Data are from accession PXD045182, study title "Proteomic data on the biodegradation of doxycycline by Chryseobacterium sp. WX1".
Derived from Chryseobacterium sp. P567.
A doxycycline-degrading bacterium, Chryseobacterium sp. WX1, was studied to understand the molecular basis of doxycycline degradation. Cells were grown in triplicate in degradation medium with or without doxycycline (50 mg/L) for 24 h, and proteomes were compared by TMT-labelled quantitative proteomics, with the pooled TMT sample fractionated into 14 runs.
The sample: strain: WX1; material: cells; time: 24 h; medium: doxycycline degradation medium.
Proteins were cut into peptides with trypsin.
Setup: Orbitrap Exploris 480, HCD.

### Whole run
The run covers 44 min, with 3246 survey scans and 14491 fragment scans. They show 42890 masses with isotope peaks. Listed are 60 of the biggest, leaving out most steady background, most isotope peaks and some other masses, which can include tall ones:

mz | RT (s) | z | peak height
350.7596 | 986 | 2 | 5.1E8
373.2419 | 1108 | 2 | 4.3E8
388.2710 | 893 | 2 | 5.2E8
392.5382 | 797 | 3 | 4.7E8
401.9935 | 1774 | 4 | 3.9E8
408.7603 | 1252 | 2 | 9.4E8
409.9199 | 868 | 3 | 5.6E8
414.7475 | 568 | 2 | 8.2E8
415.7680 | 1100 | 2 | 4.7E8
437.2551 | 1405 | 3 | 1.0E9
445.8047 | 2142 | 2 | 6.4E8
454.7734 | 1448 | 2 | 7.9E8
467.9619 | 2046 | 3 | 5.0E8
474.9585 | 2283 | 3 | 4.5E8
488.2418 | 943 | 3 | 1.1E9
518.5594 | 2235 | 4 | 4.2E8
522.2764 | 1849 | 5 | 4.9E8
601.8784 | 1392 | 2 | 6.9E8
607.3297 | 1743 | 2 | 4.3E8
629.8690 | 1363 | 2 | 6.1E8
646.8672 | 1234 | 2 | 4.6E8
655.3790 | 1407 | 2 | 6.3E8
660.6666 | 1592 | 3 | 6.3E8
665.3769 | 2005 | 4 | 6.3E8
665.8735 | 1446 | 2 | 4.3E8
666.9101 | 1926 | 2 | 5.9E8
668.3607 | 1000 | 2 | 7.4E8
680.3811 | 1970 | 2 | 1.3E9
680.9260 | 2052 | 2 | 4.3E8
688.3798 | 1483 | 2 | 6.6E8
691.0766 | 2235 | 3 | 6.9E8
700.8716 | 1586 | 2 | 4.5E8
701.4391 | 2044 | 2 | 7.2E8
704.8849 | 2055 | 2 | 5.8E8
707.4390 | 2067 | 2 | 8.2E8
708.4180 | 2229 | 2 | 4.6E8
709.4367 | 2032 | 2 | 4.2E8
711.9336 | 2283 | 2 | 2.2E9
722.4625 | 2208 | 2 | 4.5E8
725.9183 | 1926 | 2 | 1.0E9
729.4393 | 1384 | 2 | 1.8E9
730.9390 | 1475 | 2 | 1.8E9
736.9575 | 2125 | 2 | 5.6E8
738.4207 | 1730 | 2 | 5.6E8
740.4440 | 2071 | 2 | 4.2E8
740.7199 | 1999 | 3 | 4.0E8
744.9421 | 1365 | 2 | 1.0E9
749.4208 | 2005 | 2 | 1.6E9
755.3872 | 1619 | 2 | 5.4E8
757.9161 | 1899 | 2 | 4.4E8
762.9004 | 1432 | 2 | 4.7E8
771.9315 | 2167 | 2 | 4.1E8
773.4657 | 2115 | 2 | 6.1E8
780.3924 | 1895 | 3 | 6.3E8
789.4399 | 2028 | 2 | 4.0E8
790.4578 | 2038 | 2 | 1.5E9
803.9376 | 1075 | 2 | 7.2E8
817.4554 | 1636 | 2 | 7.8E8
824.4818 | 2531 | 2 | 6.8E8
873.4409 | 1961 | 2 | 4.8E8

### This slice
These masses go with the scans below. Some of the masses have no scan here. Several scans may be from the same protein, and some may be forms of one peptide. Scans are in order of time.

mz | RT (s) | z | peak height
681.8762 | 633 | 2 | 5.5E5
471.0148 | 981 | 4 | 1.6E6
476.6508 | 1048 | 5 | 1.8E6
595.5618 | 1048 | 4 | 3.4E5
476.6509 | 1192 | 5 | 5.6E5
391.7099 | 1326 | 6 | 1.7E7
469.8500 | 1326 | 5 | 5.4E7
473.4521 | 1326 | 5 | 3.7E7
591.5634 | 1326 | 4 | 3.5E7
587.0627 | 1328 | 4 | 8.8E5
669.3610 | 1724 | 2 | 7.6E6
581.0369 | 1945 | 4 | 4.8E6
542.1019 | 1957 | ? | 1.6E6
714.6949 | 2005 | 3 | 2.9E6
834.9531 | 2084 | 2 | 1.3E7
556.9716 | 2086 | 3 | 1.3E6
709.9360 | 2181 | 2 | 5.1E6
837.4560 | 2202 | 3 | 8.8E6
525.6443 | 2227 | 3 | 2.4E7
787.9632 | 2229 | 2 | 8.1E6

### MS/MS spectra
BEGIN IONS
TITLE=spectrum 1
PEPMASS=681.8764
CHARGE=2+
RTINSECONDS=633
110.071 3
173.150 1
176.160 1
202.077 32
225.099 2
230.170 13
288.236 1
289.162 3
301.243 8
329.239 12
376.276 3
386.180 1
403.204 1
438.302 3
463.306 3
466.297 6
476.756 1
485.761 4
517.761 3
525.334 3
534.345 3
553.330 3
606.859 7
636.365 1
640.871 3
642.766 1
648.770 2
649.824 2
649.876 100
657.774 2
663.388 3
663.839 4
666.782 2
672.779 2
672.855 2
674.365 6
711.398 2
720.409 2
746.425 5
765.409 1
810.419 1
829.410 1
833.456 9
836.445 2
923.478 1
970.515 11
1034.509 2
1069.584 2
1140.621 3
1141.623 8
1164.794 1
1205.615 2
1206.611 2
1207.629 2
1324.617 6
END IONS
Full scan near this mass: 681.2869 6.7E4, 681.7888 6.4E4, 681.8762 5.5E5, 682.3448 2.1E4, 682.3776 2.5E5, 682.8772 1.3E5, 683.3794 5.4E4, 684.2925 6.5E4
First choice: [TMT6plex]-VHSM[Oxidation]EASK[TMT6plex]
Conf.: almost certain, 99%
Labelled peaks: 649.876 (prec-CH4SO++); 230.170 (intact tag); 329.239 (b1); 970.515 (y7-CH4SO); 833.456 (y6-CH4SO); 301.243 (a1); 466.297 (b2); 746.425 (y5-CH4SO); 485.761 (y7-CH4SO++); 517.761 (y7++); 663.388 (y4); 463.306 (y2); 376.276 (y1); 438.302 (a2); 534.345 (y3); 110.071 (imm H); 525.334 (a3); 553.330 (b3); 1034.509 (y7); 836.445 (b6-CH4SO); 636.365 (b4-CH4SO); 765.409 (b5-CH4SO); 829.410 (b5); 810.419 (y5); 923.478 (b7-CH4SO)

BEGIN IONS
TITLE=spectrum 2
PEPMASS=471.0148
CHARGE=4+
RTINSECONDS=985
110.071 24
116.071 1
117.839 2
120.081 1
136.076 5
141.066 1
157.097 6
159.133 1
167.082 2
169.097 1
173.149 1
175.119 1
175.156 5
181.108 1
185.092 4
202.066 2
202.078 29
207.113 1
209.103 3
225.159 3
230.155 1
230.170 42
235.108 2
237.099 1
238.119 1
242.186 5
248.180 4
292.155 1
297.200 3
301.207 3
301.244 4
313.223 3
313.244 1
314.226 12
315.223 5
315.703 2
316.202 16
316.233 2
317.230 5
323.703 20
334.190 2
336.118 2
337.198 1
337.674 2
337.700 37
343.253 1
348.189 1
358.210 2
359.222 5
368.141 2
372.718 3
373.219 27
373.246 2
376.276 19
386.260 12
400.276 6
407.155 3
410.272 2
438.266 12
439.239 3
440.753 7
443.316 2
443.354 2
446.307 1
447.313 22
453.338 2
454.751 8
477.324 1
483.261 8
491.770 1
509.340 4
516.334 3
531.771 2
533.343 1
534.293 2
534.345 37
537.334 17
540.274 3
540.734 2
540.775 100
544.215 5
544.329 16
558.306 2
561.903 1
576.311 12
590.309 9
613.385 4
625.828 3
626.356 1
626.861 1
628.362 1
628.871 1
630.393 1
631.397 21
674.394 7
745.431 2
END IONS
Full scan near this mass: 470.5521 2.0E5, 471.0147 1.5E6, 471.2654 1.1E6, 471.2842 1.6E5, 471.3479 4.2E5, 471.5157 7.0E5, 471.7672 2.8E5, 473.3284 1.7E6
First choice: [TMT6plex]-AHVHAYGDVAPSAK[TMT6plex]
Conf.: almost certain, 99%
Labelled peaks: 540.775 (b8++); 230.170 (intact tag); 534.345 (y3); 337.700 (b4++); 373.219 (b5++); 110.071 (imm H); 447.313 (y2); 631.397 (y4); 376.276 (y1); 537.334 (b3); 316.202 (y4++); 438.266 (b2); 590.309 (b9++); 454.751 (b6++); 483.261 (b7++); 674.394 (b4); 157.097 (internal PS-CO); 136.076 (imm Y); 613.385 (y4-H2O); 185.092 (internal PS); 509.340 (a3); 516.334 (y3-H2O); 301.207 (b1); 407.155 (internal AYGD); 625.828 (b10++); 209.103 (internal HA); 235.108 (internal AY); 336.118 (internal YGD); 745.431 (b5); 410.272 (a2); 167.082 (internal PS-H2O); 531.771 (b8-H2O++); 207.113 (internal AY-CO); 181.108 (internal HA-CO); 169.097 (internal AP)

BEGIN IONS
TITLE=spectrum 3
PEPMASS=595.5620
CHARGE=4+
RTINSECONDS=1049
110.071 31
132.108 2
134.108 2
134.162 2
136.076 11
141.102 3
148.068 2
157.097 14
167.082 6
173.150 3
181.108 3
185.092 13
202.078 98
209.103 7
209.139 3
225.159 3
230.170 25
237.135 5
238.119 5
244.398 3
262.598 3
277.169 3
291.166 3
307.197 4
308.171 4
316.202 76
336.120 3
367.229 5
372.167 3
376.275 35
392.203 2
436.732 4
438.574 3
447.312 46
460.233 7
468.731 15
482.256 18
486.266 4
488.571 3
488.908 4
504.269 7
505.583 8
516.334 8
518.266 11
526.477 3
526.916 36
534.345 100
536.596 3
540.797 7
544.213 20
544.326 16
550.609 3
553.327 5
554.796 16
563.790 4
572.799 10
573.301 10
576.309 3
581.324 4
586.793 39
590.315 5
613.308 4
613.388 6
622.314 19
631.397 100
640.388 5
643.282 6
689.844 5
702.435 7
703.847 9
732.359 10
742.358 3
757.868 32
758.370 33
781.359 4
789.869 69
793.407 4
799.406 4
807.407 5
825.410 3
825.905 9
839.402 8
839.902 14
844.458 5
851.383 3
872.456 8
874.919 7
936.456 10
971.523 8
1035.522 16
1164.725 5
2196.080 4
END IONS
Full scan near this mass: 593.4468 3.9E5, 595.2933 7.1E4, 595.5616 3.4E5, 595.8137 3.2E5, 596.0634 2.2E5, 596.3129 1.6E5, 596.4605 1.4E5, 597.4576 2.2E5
Relative to scan 2, the neutral mass is about 498.19 Da heavier. Shared peaks include scan 2's y1, y2, y3, y4 and y4++. Shifted by that mass, divided by the ion's charge: that scan's b2 to 936.456 (b6 here), b3 to 1035.522 (b7 here), b4++ to 586.793 (b8++ here), b5++ to 622.314 (b9++ here), b6++ to 703.847 (b10++ here).
First choice: [TMT6plex]-HDVM[Oxidation]AHVHAYGDVAPSAK[TMT6plex]
Conf.: almost certain, 99%
Labelled peaks: 631.397 (y4); 534.345 (y3); 316.202 (y4++); 789.869 (b12++); 447.312 (y2); 586.793 (b8++); 526.916 (b12+++); 376.275 (y1); 110.071 (imm H); 230.170 (intact tag); 622.314 (b9++); 482.256 (b2); 1035.522 (b7); 468.731 (b6++); 839.902 (b13++ isotope); 157.097 (internal PS-CO); 185.092 (internal PS); 136.076 (imm Y); 518.266 (b7++); 936.456 (b6); 732.359 (b11++); 703.847 (b10++); 872.456 (b6-CH4SO); 839.402 (b13++); 971.523 (b7-CH4SO); 516.334 (y3-H2O); 874.919 (b14++); 209.103 (internal AH); 702.435 (y5); 613.388 (y4-H2O); 167.082 (internal PS-H2O); 237.135 (internal HV); 553.327 (a3); 367.229 (b1); 307.197 (y4-H2O++); 581.324 (b3); 613.308 (b9-H2O++); 488.908 (b11+++ isotope); 308.171 (internal AHV); 336.120 (internal YGD); 488.571 (b11+++); 291.166 (b3++); 181.108 (internal AH-CO); 372.167 (internal HAY); 209.139 (internal HV-CO)

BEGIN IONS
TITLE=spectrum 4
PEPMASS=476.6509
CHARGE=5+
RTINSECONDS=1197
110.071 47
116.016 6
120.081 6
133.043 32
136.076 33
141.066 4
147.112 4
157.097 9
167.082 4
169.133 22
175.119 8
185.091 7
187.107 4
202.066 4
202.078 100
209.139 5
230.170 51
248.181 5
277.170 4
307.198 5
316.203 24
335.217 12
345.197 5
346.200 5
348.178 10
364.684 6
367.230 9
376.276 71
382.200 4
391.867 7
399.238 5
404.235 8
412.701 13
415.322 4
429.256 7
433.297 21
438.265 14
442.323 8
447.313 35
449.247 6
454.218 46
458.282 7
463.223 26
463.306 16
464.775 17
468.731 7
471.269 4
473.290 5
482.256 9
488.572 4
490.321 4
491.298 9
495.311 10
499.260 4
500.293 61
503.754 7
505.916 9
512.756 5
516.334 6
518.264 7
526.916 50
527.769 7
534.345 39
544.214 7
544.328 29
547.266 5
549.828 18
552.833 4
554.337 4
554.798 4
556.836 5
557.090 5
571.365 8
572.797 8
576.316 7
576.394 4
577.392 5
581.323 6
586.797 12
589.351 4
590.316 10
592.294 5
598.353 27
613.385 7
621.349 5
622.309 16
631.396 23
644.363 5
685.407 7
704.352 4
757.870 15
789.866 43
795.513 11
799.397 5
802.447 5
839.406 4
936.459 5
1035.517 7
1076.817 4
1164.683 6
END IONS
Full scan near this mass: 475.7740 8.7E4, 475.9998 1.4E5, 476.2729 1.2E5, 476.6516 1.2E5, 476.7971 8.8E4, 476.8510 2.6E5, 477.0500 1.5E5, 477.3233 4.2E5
The same neutral mass as scan 3, in a different charge state, but 2 min later. The peaks in common include that scan's b12++, b12+++, b13++, y1, y2, y3, y4 and y4++.
First choice: [TMT6plex]-HDVM[Oxidation]AHVHAYGDVAPSAK[TMT6plex]
Conf.: almost certain, 99%
Labelled peaks: 376.276 (y1); 230.170 (intact tag); 526.916 (b12+++); 110.071 (imm H); 789.866 (b12++); 534.345 (y3); 447.313 (y2); 136.076 (imm Y); 316.203 (y4++); 631.396 (y4); 622.309 (b9++); 586.797 (b8++); 482.256 (b2); 367.230 (b1); 518.264 (b7++); 468.731 (b6++); 685.407 (y5-NH3); 613.385 (y4-H2O); 1035.517 (b7); 581.323 (b3); 364.684 (b4++); 516.334 (y3-H2O); 936.459 (b6); 799.397 (b5); 307.198 (y4-H2O++); 488.572 (b11+++); 839.406 (b13++)

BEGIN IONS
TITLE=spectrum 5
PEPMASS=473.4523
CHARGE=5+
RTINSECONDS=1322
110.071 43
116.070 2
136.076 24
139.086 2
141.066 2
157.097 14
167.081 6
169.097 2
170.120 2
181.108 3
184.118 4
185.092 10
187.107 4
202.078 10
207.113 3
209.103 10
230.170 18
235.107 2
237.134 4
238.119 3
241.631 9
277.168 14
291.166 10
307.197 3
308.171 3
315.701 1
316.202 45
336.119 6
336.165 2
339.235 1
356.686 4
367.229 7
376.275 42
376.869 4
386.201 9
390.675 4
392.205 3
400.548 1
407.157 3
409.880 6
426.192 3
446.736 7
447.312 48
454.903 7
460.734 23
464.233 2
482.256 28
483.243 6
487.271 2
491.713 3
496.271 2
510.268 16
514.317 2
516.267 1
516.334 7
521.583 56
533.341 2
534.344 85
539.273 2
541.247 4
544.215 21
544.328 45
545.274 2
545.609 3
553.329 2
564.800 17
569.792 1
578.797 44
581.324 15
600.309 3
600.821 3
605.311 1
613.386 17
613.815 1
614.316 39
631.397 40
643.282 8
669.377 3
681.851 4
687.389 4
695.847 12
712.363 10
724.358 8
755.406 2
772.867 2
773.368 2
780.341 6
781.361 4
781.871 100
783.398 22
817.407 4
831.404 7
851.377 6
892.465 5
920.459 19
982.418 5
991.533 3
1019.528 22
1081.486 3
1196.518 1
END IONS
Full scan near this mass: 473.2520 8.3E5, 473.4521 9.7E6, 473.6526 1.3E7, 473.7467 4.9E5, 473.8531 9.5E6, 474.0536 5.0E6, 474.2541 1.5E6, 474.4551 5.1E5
Against scan 4, this peptide measures about 15.99 Da lighter. Shared peaks include scan 4's b1, b2, b3, y1, y2, y3, y4 and y4++. Shifted by that mass, divided by the ion's charge: scan 4's b4++ to 356.686, b5 to 783.398, b6 to 920.459, b6++ to 460.734, b7 to 1019.528.
First choice: [TMT6plex]-HDVMAHVHAYGDVAPSAK[TMT6plex]
Conf.: almost certain, 99%
Labelled peaks: 781.871 (b12++); 534.344 (y3); 521.583 (b12+++); 447.312 (y2); 316.202 (y4++); 578.797 (b8++); 110.071 (imm H); 376.275 (y1); 631.397 (y4); 614.316 (b9++); 482.256 (b2); 136.076 (imm Y); 460.734 (b6++); 783.398 (b5); 1019.528 (b7); 920.459 (b6); 230.170 (intact tag); 613.386 (y4-H2O); 510.268 (b7++); 581.324 (b3); 157.097 (internal PS-CO); 695.847 (b10++); 291.166 (b3++); 209.103 (internal AH); 712.363 (b4); 185.092 (internal PS); 241.631 (b2++); 386.201 (b8+++); 724.358 (b11++); 516.334 (y3-H2O); 831.404 (b13++); 367.229 (b1); 483.243 (b11+++); 409.880 (b9+++); 336.119 (internal YGD); 167.081 (internal PS-H2O); 892.465 (a6); 237.134 (internal HV); 184.118 (b1++); 356.686 (b4++); 207.113 (internal AY-CO); 308.171 (internal AHV); 392.205 (b5++); 307.197 (y4-H2O++); 991.533 (a7); 407.157 (internal AYGD); 181.108 (internal AH-CO); 235.107 (internal AY); 773.368 (b12-H2O++ isotope); 772.867 (b12-H2O++); 464.233 (b10+++); 169.097 (internal AP); 755.406 (a5); 553.329 (a3); 569.792 (b8-H2O++); 339.235 (a1); 605.311 (b9-H2O++)

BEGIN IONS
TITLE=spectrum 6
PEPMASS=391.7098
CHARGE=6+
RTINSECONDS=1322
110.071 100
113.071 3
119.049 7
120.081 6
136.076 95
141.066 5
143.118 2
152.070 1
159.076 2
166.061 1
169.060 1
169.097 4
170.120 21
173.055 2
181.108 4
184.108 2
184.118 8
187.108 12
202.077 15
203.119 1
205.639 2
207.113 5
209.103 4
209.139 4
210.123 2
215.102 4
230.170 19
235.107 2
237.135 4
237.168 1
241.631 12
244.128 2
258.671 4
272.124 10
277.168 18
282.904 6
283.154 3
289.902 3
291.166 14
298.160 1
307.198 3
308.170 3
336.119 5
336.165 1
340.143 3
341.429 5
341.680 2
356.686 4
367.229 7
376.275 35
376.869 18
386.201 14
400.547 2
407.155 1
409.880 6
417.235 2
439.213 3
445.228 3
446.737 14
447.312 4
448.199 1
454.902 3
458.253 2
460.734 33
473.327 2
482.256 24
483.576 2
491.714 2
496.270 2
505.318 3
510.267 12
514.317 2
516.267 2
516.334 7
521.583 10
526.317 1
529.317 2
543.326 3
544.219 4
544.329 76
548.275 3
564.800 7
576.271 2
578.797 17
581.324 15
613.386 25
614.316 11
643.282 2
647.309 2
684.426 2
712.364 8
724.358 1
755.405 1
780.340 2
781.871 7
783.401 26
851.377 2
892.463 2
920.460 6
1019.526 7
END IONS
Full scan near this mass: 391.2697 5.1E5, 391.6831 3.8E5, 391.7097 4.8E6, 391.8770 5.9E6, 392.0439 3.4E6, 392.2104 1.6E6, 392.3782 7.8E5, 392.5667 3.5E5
Relative to scan 5, this peptide measures about 18.01 Da lighter. The peaks in common include that scan's b8+++, b9++, b9+++, b11++, b12++, b12+++, y1 and y2. Moved by the same mass, divided by the ion's charge: that scan's y3 to 516.334, y4 to 613.386, y4++ to 307.198.
First choice: [TMT6plex]-HDVMAHVHAYGDVAPS[Dehydrated]AK[TMT6plex]
Conf.: highly likely, 90%
Labelled peaks: 110.071 (imm H); 136.076 (imm Y); 376.275 (y1); 460.734 (b6++); 783.401 (b5); 613.386 (y4); 482.256 (b2); 230.170 (intact tag); 578.797 (b8++); 581.324 (b3); 291.166 (b3++); 386.201 (b8+++); 187.108 (internal DV-CO); 241.631 (b2++); 510.267 (b7++); 614.316 (b9++); 521.583 (b12+++); 272.124 (internal GDV); 712.364 (b4); 184.118 (b1++); 781.871 (b12++); 516.334 (y3); 367.229 (b1); 1019.526 (b7); 409.880 (b9+++); 920.460 (b6); 207.113 (internal AY-CO); 141.066 (internal S[Dehydrated]A); 336.119 (internal YGD); 356.686 (b4++); 181.108 (internal AH-CO); 447.312 (y2); 169.097 (internal AP); 209.103 (internal AH); 237.135 (internal HV); 215.102 (internal DV); 258.671 (y3++); 209.139 (internal HV-CO); 308.170 (internal AHV); 439.213 (internal VMAH); 113.071 (internal S[Dehydrated]A-CO); 307.198 (y4++); 340.143 (internal MAH); 445.228 (internal AHVH); 684.426 (y5); 173.055 (internal GD); 235.107 (internal AY); 892.463 (a6); 755.405 (a5); 407.155 (internal AYGD); 724.358 (b11++)

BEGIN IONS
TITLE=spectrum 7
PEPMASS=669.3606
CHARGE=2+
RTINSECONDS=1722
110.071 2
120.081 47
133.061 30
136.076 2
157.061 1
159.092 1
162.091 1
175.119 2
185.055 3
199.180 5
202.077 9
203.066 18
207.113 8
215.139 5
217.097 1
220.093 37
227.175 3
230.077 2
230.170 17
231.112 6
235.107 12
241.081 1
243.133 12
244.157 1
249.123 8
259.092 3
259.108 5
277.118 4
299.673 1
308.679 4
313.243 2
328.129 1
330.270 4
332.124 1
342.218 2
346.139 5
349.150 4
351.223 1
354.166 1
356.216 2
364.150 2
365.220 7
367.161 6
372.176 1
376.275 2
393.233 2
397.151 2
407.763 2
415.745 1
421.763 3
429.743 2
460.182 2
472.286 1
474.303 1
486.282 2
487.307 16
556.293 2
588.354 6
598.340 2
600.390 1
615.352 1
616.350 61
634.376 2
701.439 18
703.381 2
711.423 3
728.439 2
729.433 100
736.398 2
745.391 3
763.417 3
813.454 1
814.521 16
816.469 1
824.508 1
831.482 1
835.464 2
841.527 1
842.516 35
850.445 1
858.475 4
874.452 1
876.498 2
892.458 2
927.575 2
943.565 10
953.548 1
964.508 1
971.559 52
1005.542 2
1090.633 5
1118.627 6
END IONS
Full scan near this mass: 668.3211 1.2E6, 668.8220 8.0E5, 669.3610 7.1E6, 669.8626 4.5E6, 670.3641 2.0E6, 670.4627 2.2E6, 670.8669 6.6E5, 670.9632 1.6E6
First choice: K[TMT6plex]EELIEFSN
Conf.: highly likely, 90%
Labelled peaks: 729.433 (b4); 616.350 (b3); 971.559 (b6); 120.081 (imm F); 220.093 (y2); 842.516 (b5); 133.061 (y1); 701.439 (a4); 203.066 (y2-NH3); 230.170 (intact tag); 487.307 (b2); 814.521 (a5); 243.133 (internal EL); 235.107 (internal FS); 943.565 (a6); 207.113 (internal FS-CO); 249.123 (internal EF-CO); 365.220 (b4++); 367.161 (y3); 588.354 (a3); 1118.627 (b7); 346.139 (internal EFS-H2O); 215.139 (internal EL-CO); 1090.633 (a7); 259.108 (internal EF-H2O); 199.180 (internal LI-CO); 349.150 (y3-H2O); 277.118 (internal EF); 330.270 (a1); 711.423 (b4-H2O); 421.763 (b5++); 227.175 (internal LI); 259.092 (internal EE); 356.216 (b4-H2O++); 486.282 (b6++); 364.150 (internal EFS); 598.340 (b3-H2O); 824.508 (b5-H2O); 354.166 (internal EEL-H2O); 372.176 (internal EEL); 953.548 (b6-H2O); 241.081 (internal EE-H2O); 217.097 (internal FS-H2O)

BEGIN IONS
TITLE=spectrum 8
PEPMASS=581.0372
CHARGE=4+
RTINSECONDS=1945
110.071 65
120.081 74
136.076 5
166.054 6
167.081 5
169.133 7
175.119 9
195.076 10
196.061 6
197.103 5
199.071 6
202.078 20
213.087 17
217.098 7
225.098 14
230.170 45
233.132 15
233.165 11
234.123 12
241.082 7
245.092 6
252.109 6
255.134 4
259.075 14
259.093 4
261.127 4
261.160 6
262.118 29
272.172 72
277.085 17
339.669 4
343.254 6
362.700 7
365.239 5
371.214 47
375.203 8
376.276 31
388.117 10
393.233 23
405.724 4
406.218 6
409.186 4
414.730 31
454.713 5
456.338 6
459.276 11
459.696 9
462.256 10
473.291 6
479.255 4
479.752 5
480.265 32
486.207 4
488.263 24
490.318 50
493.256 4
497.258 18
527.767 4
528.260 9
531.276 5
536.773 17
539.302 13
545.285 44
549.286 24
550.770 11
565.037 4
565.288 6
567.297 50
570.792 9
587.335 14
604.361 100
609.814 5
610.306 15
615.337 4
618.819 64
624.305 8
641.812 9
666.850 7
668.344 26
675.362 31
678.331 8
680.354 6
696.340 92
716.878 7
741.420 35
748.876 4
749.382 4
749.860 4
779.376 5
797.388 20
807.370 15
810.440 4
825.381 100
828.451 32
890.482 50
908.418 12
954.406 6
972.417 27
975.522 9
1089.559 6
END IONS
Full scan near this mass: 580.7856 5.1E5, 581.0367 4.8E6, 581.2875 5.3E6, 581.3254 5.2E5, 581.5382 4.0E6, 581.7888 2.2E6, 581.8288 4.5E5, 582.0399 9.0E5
First choice: [TMT6plex]-YSSEEM[Oxidation]LFNFSHNNK[TMT6plex]
Conf.: almost certain, 99%
Labelled peaks: 825.381 (b5); 604.361 (y3); 696.340 (b4); 120.081 (imm F); 110.071 (imm H); 618.819 (y8++); 490.318 (y2); 567.297 (b3); 371.214 (y4++); 230.170 (intact tag); 545.285 (y7++); 741.420 (y4); 828.451 (y5); 480.265 (b2); 376.276 (y1); 414.730 (y5++); 675.362 (y9++); 262.118 (internal FN); 972.417 (b6); 668.344 (a4); 549.286 (b3-H2O); 488.263 (y6++); 393.233 (b1); 797.388 (a5); 536.773 (y7-NH3++); 277.085 (internal EM[Oxidation]); 807.370 (b5-H2O); 610.306 (y8-NH3++); 233.132 (internal M[Oxidation]L-CO); 225.098 (internal SH); 587.335 (y3-NH3); 259.075 (internal EM[Oxidation]-H2O); 539.302 (a3); 234.123 (internal FN-CO); 908.418 (b6-CH4SO); 233.165 (internal LF-CO); 462.256 (b2-H2O); 975.522 (y6); 375.203 (internal LFN); 678.331 (b4-H2O); 666.850 (y9-NH3++); 241.082 (internal EE-H2O); 716.878 (y10-CH4SO++); 362.700 (y4-NH3++); 261.160 (internal LF); 565.288 (prec-CH4SO++++ isotope); 1089.559 (y7); 954.406 (b6-H2O); 406.218 (y5-NH3++); 473.291 (y2-NH3); 252.109 (internal HN); 136.076 (imm Y); 365.239 (a1); 479.752 (y6-NH3++); 197.103 (internal SH-CO); 609.814 (y8-H2O++); 479.255 (y6-H2O++); 261.127 (internal M[Oxidation]L); 405.724 (y5-H2O++); 749.382 (y10++ isotope); 486.207 (internal NFSH); 565.037 (prec-CH4SO++++); 259.093 (internal EE); 810.440 (y5-H2O); 748.876 (y10++); 409.186 (internal FNF)

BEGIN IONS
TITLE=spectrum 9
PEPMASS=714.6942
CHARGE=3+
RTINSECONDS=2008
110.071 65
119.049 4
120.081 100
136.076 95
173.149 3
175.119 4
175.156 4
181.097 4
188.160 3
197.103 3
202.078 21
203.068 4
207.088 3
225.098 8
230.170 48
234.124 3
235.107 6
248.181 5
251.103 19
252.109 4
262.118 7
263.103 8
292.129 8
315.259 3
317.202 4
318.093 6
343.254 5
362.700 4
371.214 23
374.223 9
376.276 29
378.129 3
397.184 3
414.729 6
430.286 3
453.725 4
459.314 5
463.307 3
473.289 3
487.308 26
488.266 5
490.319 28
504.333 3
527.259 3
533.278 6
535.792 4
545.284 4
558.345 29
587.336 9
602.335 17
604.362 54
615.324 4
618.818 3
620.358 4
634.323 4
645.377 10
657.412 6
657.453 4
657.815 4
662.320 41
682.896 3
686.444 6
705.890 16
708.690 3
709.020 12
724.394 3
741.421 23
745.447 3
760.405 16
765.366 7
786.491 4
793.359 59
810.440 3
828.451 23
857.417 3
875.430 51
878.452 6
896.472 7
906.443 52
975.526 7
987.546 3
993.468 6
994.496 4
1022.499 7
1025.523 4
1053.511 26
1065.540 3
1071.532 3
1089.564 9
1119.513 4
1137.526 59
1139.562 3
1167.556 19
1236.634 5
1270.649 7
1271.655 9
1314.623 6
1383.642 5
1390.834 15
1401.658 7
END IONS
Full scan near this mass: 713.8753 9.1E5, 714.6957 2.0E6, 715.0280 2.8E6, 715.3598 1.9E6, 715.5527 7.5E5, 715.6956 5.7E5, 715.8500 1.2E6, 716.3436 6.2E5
Compared with scan 8, this peptide measures about 179.06 Da lighter. Shared peaks include scan 8's y4++, y5, y5++, y6, y6++, y7, y7++ and y8++. Moved by the same mass: scan 8's b6 to 793.359 (b5 here).
First choice: [TMT6plex]-SSEEMLFNFSHNNK[TMT6plex]
Conf.: almost certain, 99%
Labelled peaks: 120.081 (imm F); 110.071 (imm H); 793.359 (b5); 604.362 (y3); 906.443 (b6); 230.170 (intact tag); 662.320 (b4); 376.276 (y1); 490.319 (y2); 1053.511 (b7); 371.214 (y4++); 741.421 (y4); 828.451 (y5); 1167.556 (b8); 709.020 (prec-NH3+++); 587.336 (y3-NH3); 1089.564 (y7); 225.098 (internal SH); 262.118 (internal FN); 975.526 (y6); 1401.658 (b10); 765.366 (a5); 235.107 (internal FS); 878.452 (a6); 533.278 (b3); 414.729 (y5++); 1314.623 (b9); 1383.642 (b10-H2O); 1236.634 (y8); 488.266 (y6++); 362.700 (y4-NH3++); 545.284 (y7++); 634.323 (a4); 1025.523 (a7); 317.202 (b1); 252.109 (internal HN); 724.394 (y4-NH3); 618.818 (y8++); 708.690 (prec-H2O+++); 197.103 (internal SH-CO); 207.088 (internal SH-H2O); 1139.562 (a8); 1071.532 (prec++); 473.289 (y2-NH3); 810.440 (y5-H2O); 234.124 (internal FN-CO)

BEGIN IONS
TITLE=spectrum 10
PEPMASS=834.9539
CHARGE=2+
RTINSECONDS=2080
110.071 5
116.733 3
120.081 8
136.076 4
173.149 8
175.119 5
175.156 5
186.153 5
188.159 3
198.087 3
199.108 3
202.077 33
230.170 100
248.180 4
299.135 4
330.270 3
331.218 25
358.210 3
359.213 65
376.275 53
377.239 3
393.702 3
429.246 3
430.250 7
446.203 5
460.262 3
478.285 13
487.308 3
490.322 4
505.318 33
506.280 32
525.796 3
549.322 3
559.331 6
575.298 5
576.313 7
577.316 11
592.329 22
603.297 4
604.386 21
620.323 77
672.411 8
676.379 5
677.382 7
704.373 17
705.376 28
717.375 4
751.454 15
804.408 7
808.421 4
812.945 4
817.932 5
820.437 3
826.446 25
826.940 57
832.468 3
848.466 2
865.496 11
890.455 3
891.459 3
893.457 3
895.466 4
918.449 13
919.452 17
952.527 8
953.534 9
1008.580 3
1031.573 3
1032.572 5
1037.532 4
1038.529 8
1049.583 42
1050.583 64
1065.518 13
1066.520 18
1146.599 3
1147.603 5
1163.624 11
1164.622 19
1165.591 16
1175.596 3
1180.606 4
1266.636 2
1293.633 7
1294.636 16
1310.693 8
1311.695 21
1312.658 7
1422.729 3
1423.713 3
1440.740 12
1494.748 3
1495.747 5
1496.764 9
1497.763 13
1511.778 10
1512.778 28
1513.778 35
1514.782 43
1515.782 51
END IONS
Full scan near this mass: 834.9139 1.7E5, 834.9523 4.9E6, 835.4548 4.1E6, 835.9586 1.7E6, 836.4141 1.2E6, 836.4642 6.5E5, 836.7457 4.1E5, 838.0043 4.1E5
First choice: [TMT6plex]-EFNPSNFVEK[TMT6plex]
Conf.: almost certain, 99%
Labelled peaks: 230.170 (intact tag); 620.323 (b3); 359.213 (b1); 376.275 (y1); 1049.583 (y7); 505.318 (y2); 506.280 (b2); 826.446 (prec-NH3++); 331.218 (a1); 592.329 (a3); 604.386 (y3); 751.454 (y4); 918.449 (b6); 478.285 (a2); 1065.518 (b7); 865.496 (y5); 1163.624 (y8); 953.534 (y6 isotope); 952.527 (y6); 1310.693 (y9); 120.081 (imm F); 1293.633 (b9); 804.408 (b5); 446.203 (internal FNPS); 299.135 (internal NPS); 603.297 (b3-NH3); 717.375 (b4); 891.459 (a6 isotope); 1031.573 (y7-H2O); 890.455 (a6); 487.308 (y2-H2O); 848.466 (y5-NH3)

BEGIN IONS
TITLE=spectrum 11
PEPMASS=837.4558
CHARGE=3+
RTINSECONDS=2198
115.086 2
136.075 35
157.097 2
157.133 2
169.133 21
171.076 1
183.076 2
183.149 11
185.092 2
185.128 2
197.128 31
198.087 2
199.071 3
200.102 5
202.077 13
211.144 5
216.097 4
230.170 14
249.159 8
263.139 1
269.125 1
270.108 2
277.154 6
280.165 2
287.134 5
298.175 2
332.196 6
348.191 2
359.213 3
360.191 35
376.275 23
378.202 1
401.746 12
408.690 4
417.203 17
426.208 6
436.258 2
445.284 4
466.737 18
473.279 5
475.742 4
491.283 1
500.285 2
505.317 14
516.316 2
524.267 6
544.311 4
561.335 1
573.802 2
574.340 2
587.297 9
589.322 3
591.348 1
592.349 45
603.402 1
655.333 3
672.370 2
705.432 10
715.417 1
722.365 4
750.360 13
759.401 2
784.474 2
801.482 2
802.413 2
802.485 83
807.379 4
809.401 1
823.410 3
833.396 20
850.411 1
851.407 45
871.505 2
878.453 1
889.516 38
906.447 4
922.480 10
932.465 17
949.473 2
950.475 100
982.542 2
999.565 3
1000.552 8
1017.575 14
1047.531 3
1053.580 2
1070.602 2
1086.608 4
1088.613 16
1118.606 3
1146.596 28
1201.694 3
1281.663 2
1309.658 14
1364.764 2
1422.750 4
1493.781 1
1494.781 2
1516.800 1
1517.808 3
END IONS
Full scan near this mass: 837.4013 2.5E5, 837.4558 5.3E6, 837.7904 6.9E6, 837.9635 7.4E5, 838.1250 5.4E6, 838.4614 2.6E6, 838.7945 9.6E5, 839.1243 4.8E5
First choice: [TMT6plex]-ENNYTVPVYIAQSPISEK[TMT6plex]
Conf.: almost certain, 99%
Labelled peaks: 950.475 (b6); 802.485 (y5); 592.349 (y3); 851.407 (b5); 889.516 (y6); 360.191 (internal PVY); 136.075 (imm Y); 197.128 (internal VP); 1146.596 (b8); 376.275 (y1); 169.133 (internal VP-CO); 833.396 (b5-H2O); 932.465 (b6-H2O); 1088.613 (y8); 1309.658 (b9); 505.317 (y2); 230.170 (intact tag); 1017.575 (y7); 750.360 (b4); 401.746 (y5++); 183.149 (internal PI-CO); 922.480 (a6); 705.432 (y4); 587.297 (b3); 249.159 (internal YI-CO); 1000.552 (y7-NH3); 277.154 (internal YI); 211.144 (internal PI); 287.134 (internal AQS); 200.102 (internal AQ); 722.365 (a4); 544.311 (internal PVYIA); 216.097 (internal QS); 1422.750 (b10); 823.410 (a5); 999.565 (y7-H2O); 1201.694 (y9); 359.213 (b1); 1047.531 (b7); 1118.606 (a8); 298.175 (internal TVP); 185.128 (internal IA); 672.370 (internal PVYIAQ); 157.097 (internal SP-CO); 185.092 (internal SP); 871.505 (y6-H2O); 198.087 (internal QS-H2O); 1070.602 (y8-H2O); 348.191 (internal YIA); 500.285 (y7-H2O++); 1364.764 (y10); 1281.663 (a9); 784.474 (y5-H2O); 574.340 (y3-H2O); 280.165 (internal TVP-H2O); 157.133 (internal IA-CO); 436.258 (y6-H2O++); 1494.781 (b11 isotope); 1493.781 (b11); 269.125 (internal AQS-H2O); 263.139 (internal VY)

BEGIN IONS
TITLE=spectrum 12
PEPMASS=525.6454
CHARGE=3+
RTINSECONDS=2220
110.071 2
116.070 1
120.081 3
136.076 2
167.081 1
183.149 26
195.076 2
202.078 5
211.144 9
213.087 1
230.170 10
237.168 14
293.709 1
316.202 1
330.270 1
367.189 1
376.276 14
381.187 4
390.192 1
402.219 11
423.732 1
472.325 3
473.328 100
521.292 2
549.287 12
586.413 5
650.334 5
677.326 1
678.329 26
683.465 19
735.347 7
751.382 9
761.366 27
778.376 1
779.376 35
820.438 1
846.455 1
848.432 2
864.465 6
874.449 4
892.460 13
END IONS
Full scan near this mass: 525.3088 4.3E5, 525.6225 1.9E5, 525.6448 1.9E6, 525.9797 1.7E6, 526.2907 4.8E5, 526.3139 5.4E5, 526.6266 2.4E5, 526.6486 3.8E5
First choice: [TMT6plex]-GDFETLPLPK[TMT6plex]
Conf.: almost certain, 99%
Labelled peaks: 473.328 (y2); 779.376 (b5); 761.366 (b5-H2O); 678.329 (b4); 183.149 (internal LP-CO); 683.465 (y4); 376.276 (y1); 237.168 (y2++); 892.460 (b6); 549.287 (b3); 402.219 (b2); 230.170 (intact tag); 211.144 (internal LP); 751.382 (a5); 864.465 (a6); 650.334 (a4); 586.413 (y3); 874.449 (b6-H2O); 120.081 (imm F); 521.292 (a3); 293.709 (y3++)

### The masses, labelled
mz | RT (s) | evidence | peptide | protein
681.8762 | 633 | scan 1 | [TMT6plex]-VHSM[Oxidation]EASK[TMT6plex] | Adenylosuccinate lyase (A0A411DIM8)
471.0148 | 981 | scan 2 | [TMT6plex]-AHVHAYGDVAPSAK[TMT6plex] | Adenylosuccinate lyase (A0A411DIM8)
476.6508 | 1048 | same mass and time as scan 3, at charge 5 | [TMT6plex]-HDVM[Oxidation]AHVHAYGDVAPSAK[TMT6plex] | Adenylosuccinate lyase (A0A411DIM8)
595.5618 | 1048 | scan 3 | [TMT6plex]-HDVM[Oxidation]AHVHAYGDVAPSAK[TMT6plex] | Adenylosuccinate lyase (A0A411DIM8)
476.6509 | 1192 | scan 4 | [TMT6plex]-HDVM[Oxidation]AHVHAYGDVAPSAK[TMT6plex] | Adenylosuccinate lyase (A0A411DIM8)
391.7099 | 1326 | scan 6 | [TMT6plex]-HDVMAHVHAYGDVAPS[Dehydrated]AK[TMT6plex] | Adenylosuccinate lyase (A0A411DIM8)
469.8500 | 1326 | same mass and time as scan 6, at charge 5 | [TMT6plex]-HDVMAHVHAYGDVAPS[Dehydrated]AK[TMT6plex] | Adenylosuccinate lyase (A0A411DIM8)
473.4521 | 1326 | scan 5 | [TMT6plex]-HDVMAHVHAYGDVAPSAK[TMT6plex] | Adenylosuccinate lyase (A0A411DIM8)
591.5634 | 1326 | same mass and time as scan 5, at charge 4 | [TMT6plex]-HDVMAHVHAYGDVAPSAK[TMT6plex] | Adenylosuccinate lyase (A0A411DIM8)
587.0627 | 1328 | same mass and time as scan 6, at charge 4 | [TMT6plex]-HDVMAHVHAYGDVAPS[Dehydrated]AK[TMT6plex] | Adenylosuccinate lyase (A0A411DIM8)
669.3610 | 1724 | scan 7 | K[TMT6plex]EELIEFSN | Ribonuclease E/G (A0A411DN56)
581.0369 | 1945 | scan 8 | [TMT6plex]-YSSEEM[Oxidation]LFNFSHNNK[TMT6plex] | Adenylosuccinate lyase (A0A411DIM8)
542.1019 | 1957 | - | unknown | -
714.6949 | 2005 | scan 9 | [TMT6plex]-SSEEMLFNFSHNNK[TMT6plex] | Adenylosuccinate lyase (A0A411DIM8)
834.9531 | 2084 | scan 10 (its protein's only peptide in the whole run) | [TMT6plex]-EFNPSNFVEK[TMT6plex] | S9 family peptidase (A0A411DME2) (rests on one peptide)
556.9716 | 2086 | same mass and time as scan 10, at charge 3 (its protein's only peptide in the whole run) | [TMT6plex]-EFNPSNFVEK[TMT6plex] | S9 family peptidase (A0A411DME2) (rests on one peptide)
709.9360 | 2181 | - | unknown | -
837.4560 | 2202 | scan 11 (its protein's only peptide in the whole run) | [TMT6plex]-ENNYTVPVYIAQSPISEK[TMT6plex] | TlpA family protein disulfide reductase (A0A1Z3W567) (rests on one peptide)
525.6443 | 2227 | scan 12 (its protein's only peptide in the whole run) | [TMT6plex]-GDFETLPLPK[TMT6plex] | 3'-5' exonuclease (A0A1Z3W5R7) (rests on one peptide)
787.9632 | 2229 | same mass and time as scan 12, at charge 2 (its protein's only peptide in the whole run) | [TMT6plex]-GDFETLPLPK[TMT6plex] | 3'-5' exonuclease (A0A1Z3W5R7) (rests on one peptide)

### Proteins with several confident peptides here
- Scans 1, 2, 3, 4, 5, 6, 8 and 9: 5 peptides of Adenylosuccinate lyase (EU348_03110, A0A411DIM8, Chryseobacterium indologenes). These scans cover residues 12-26, 77-94 and 396-403 of its 475 residues.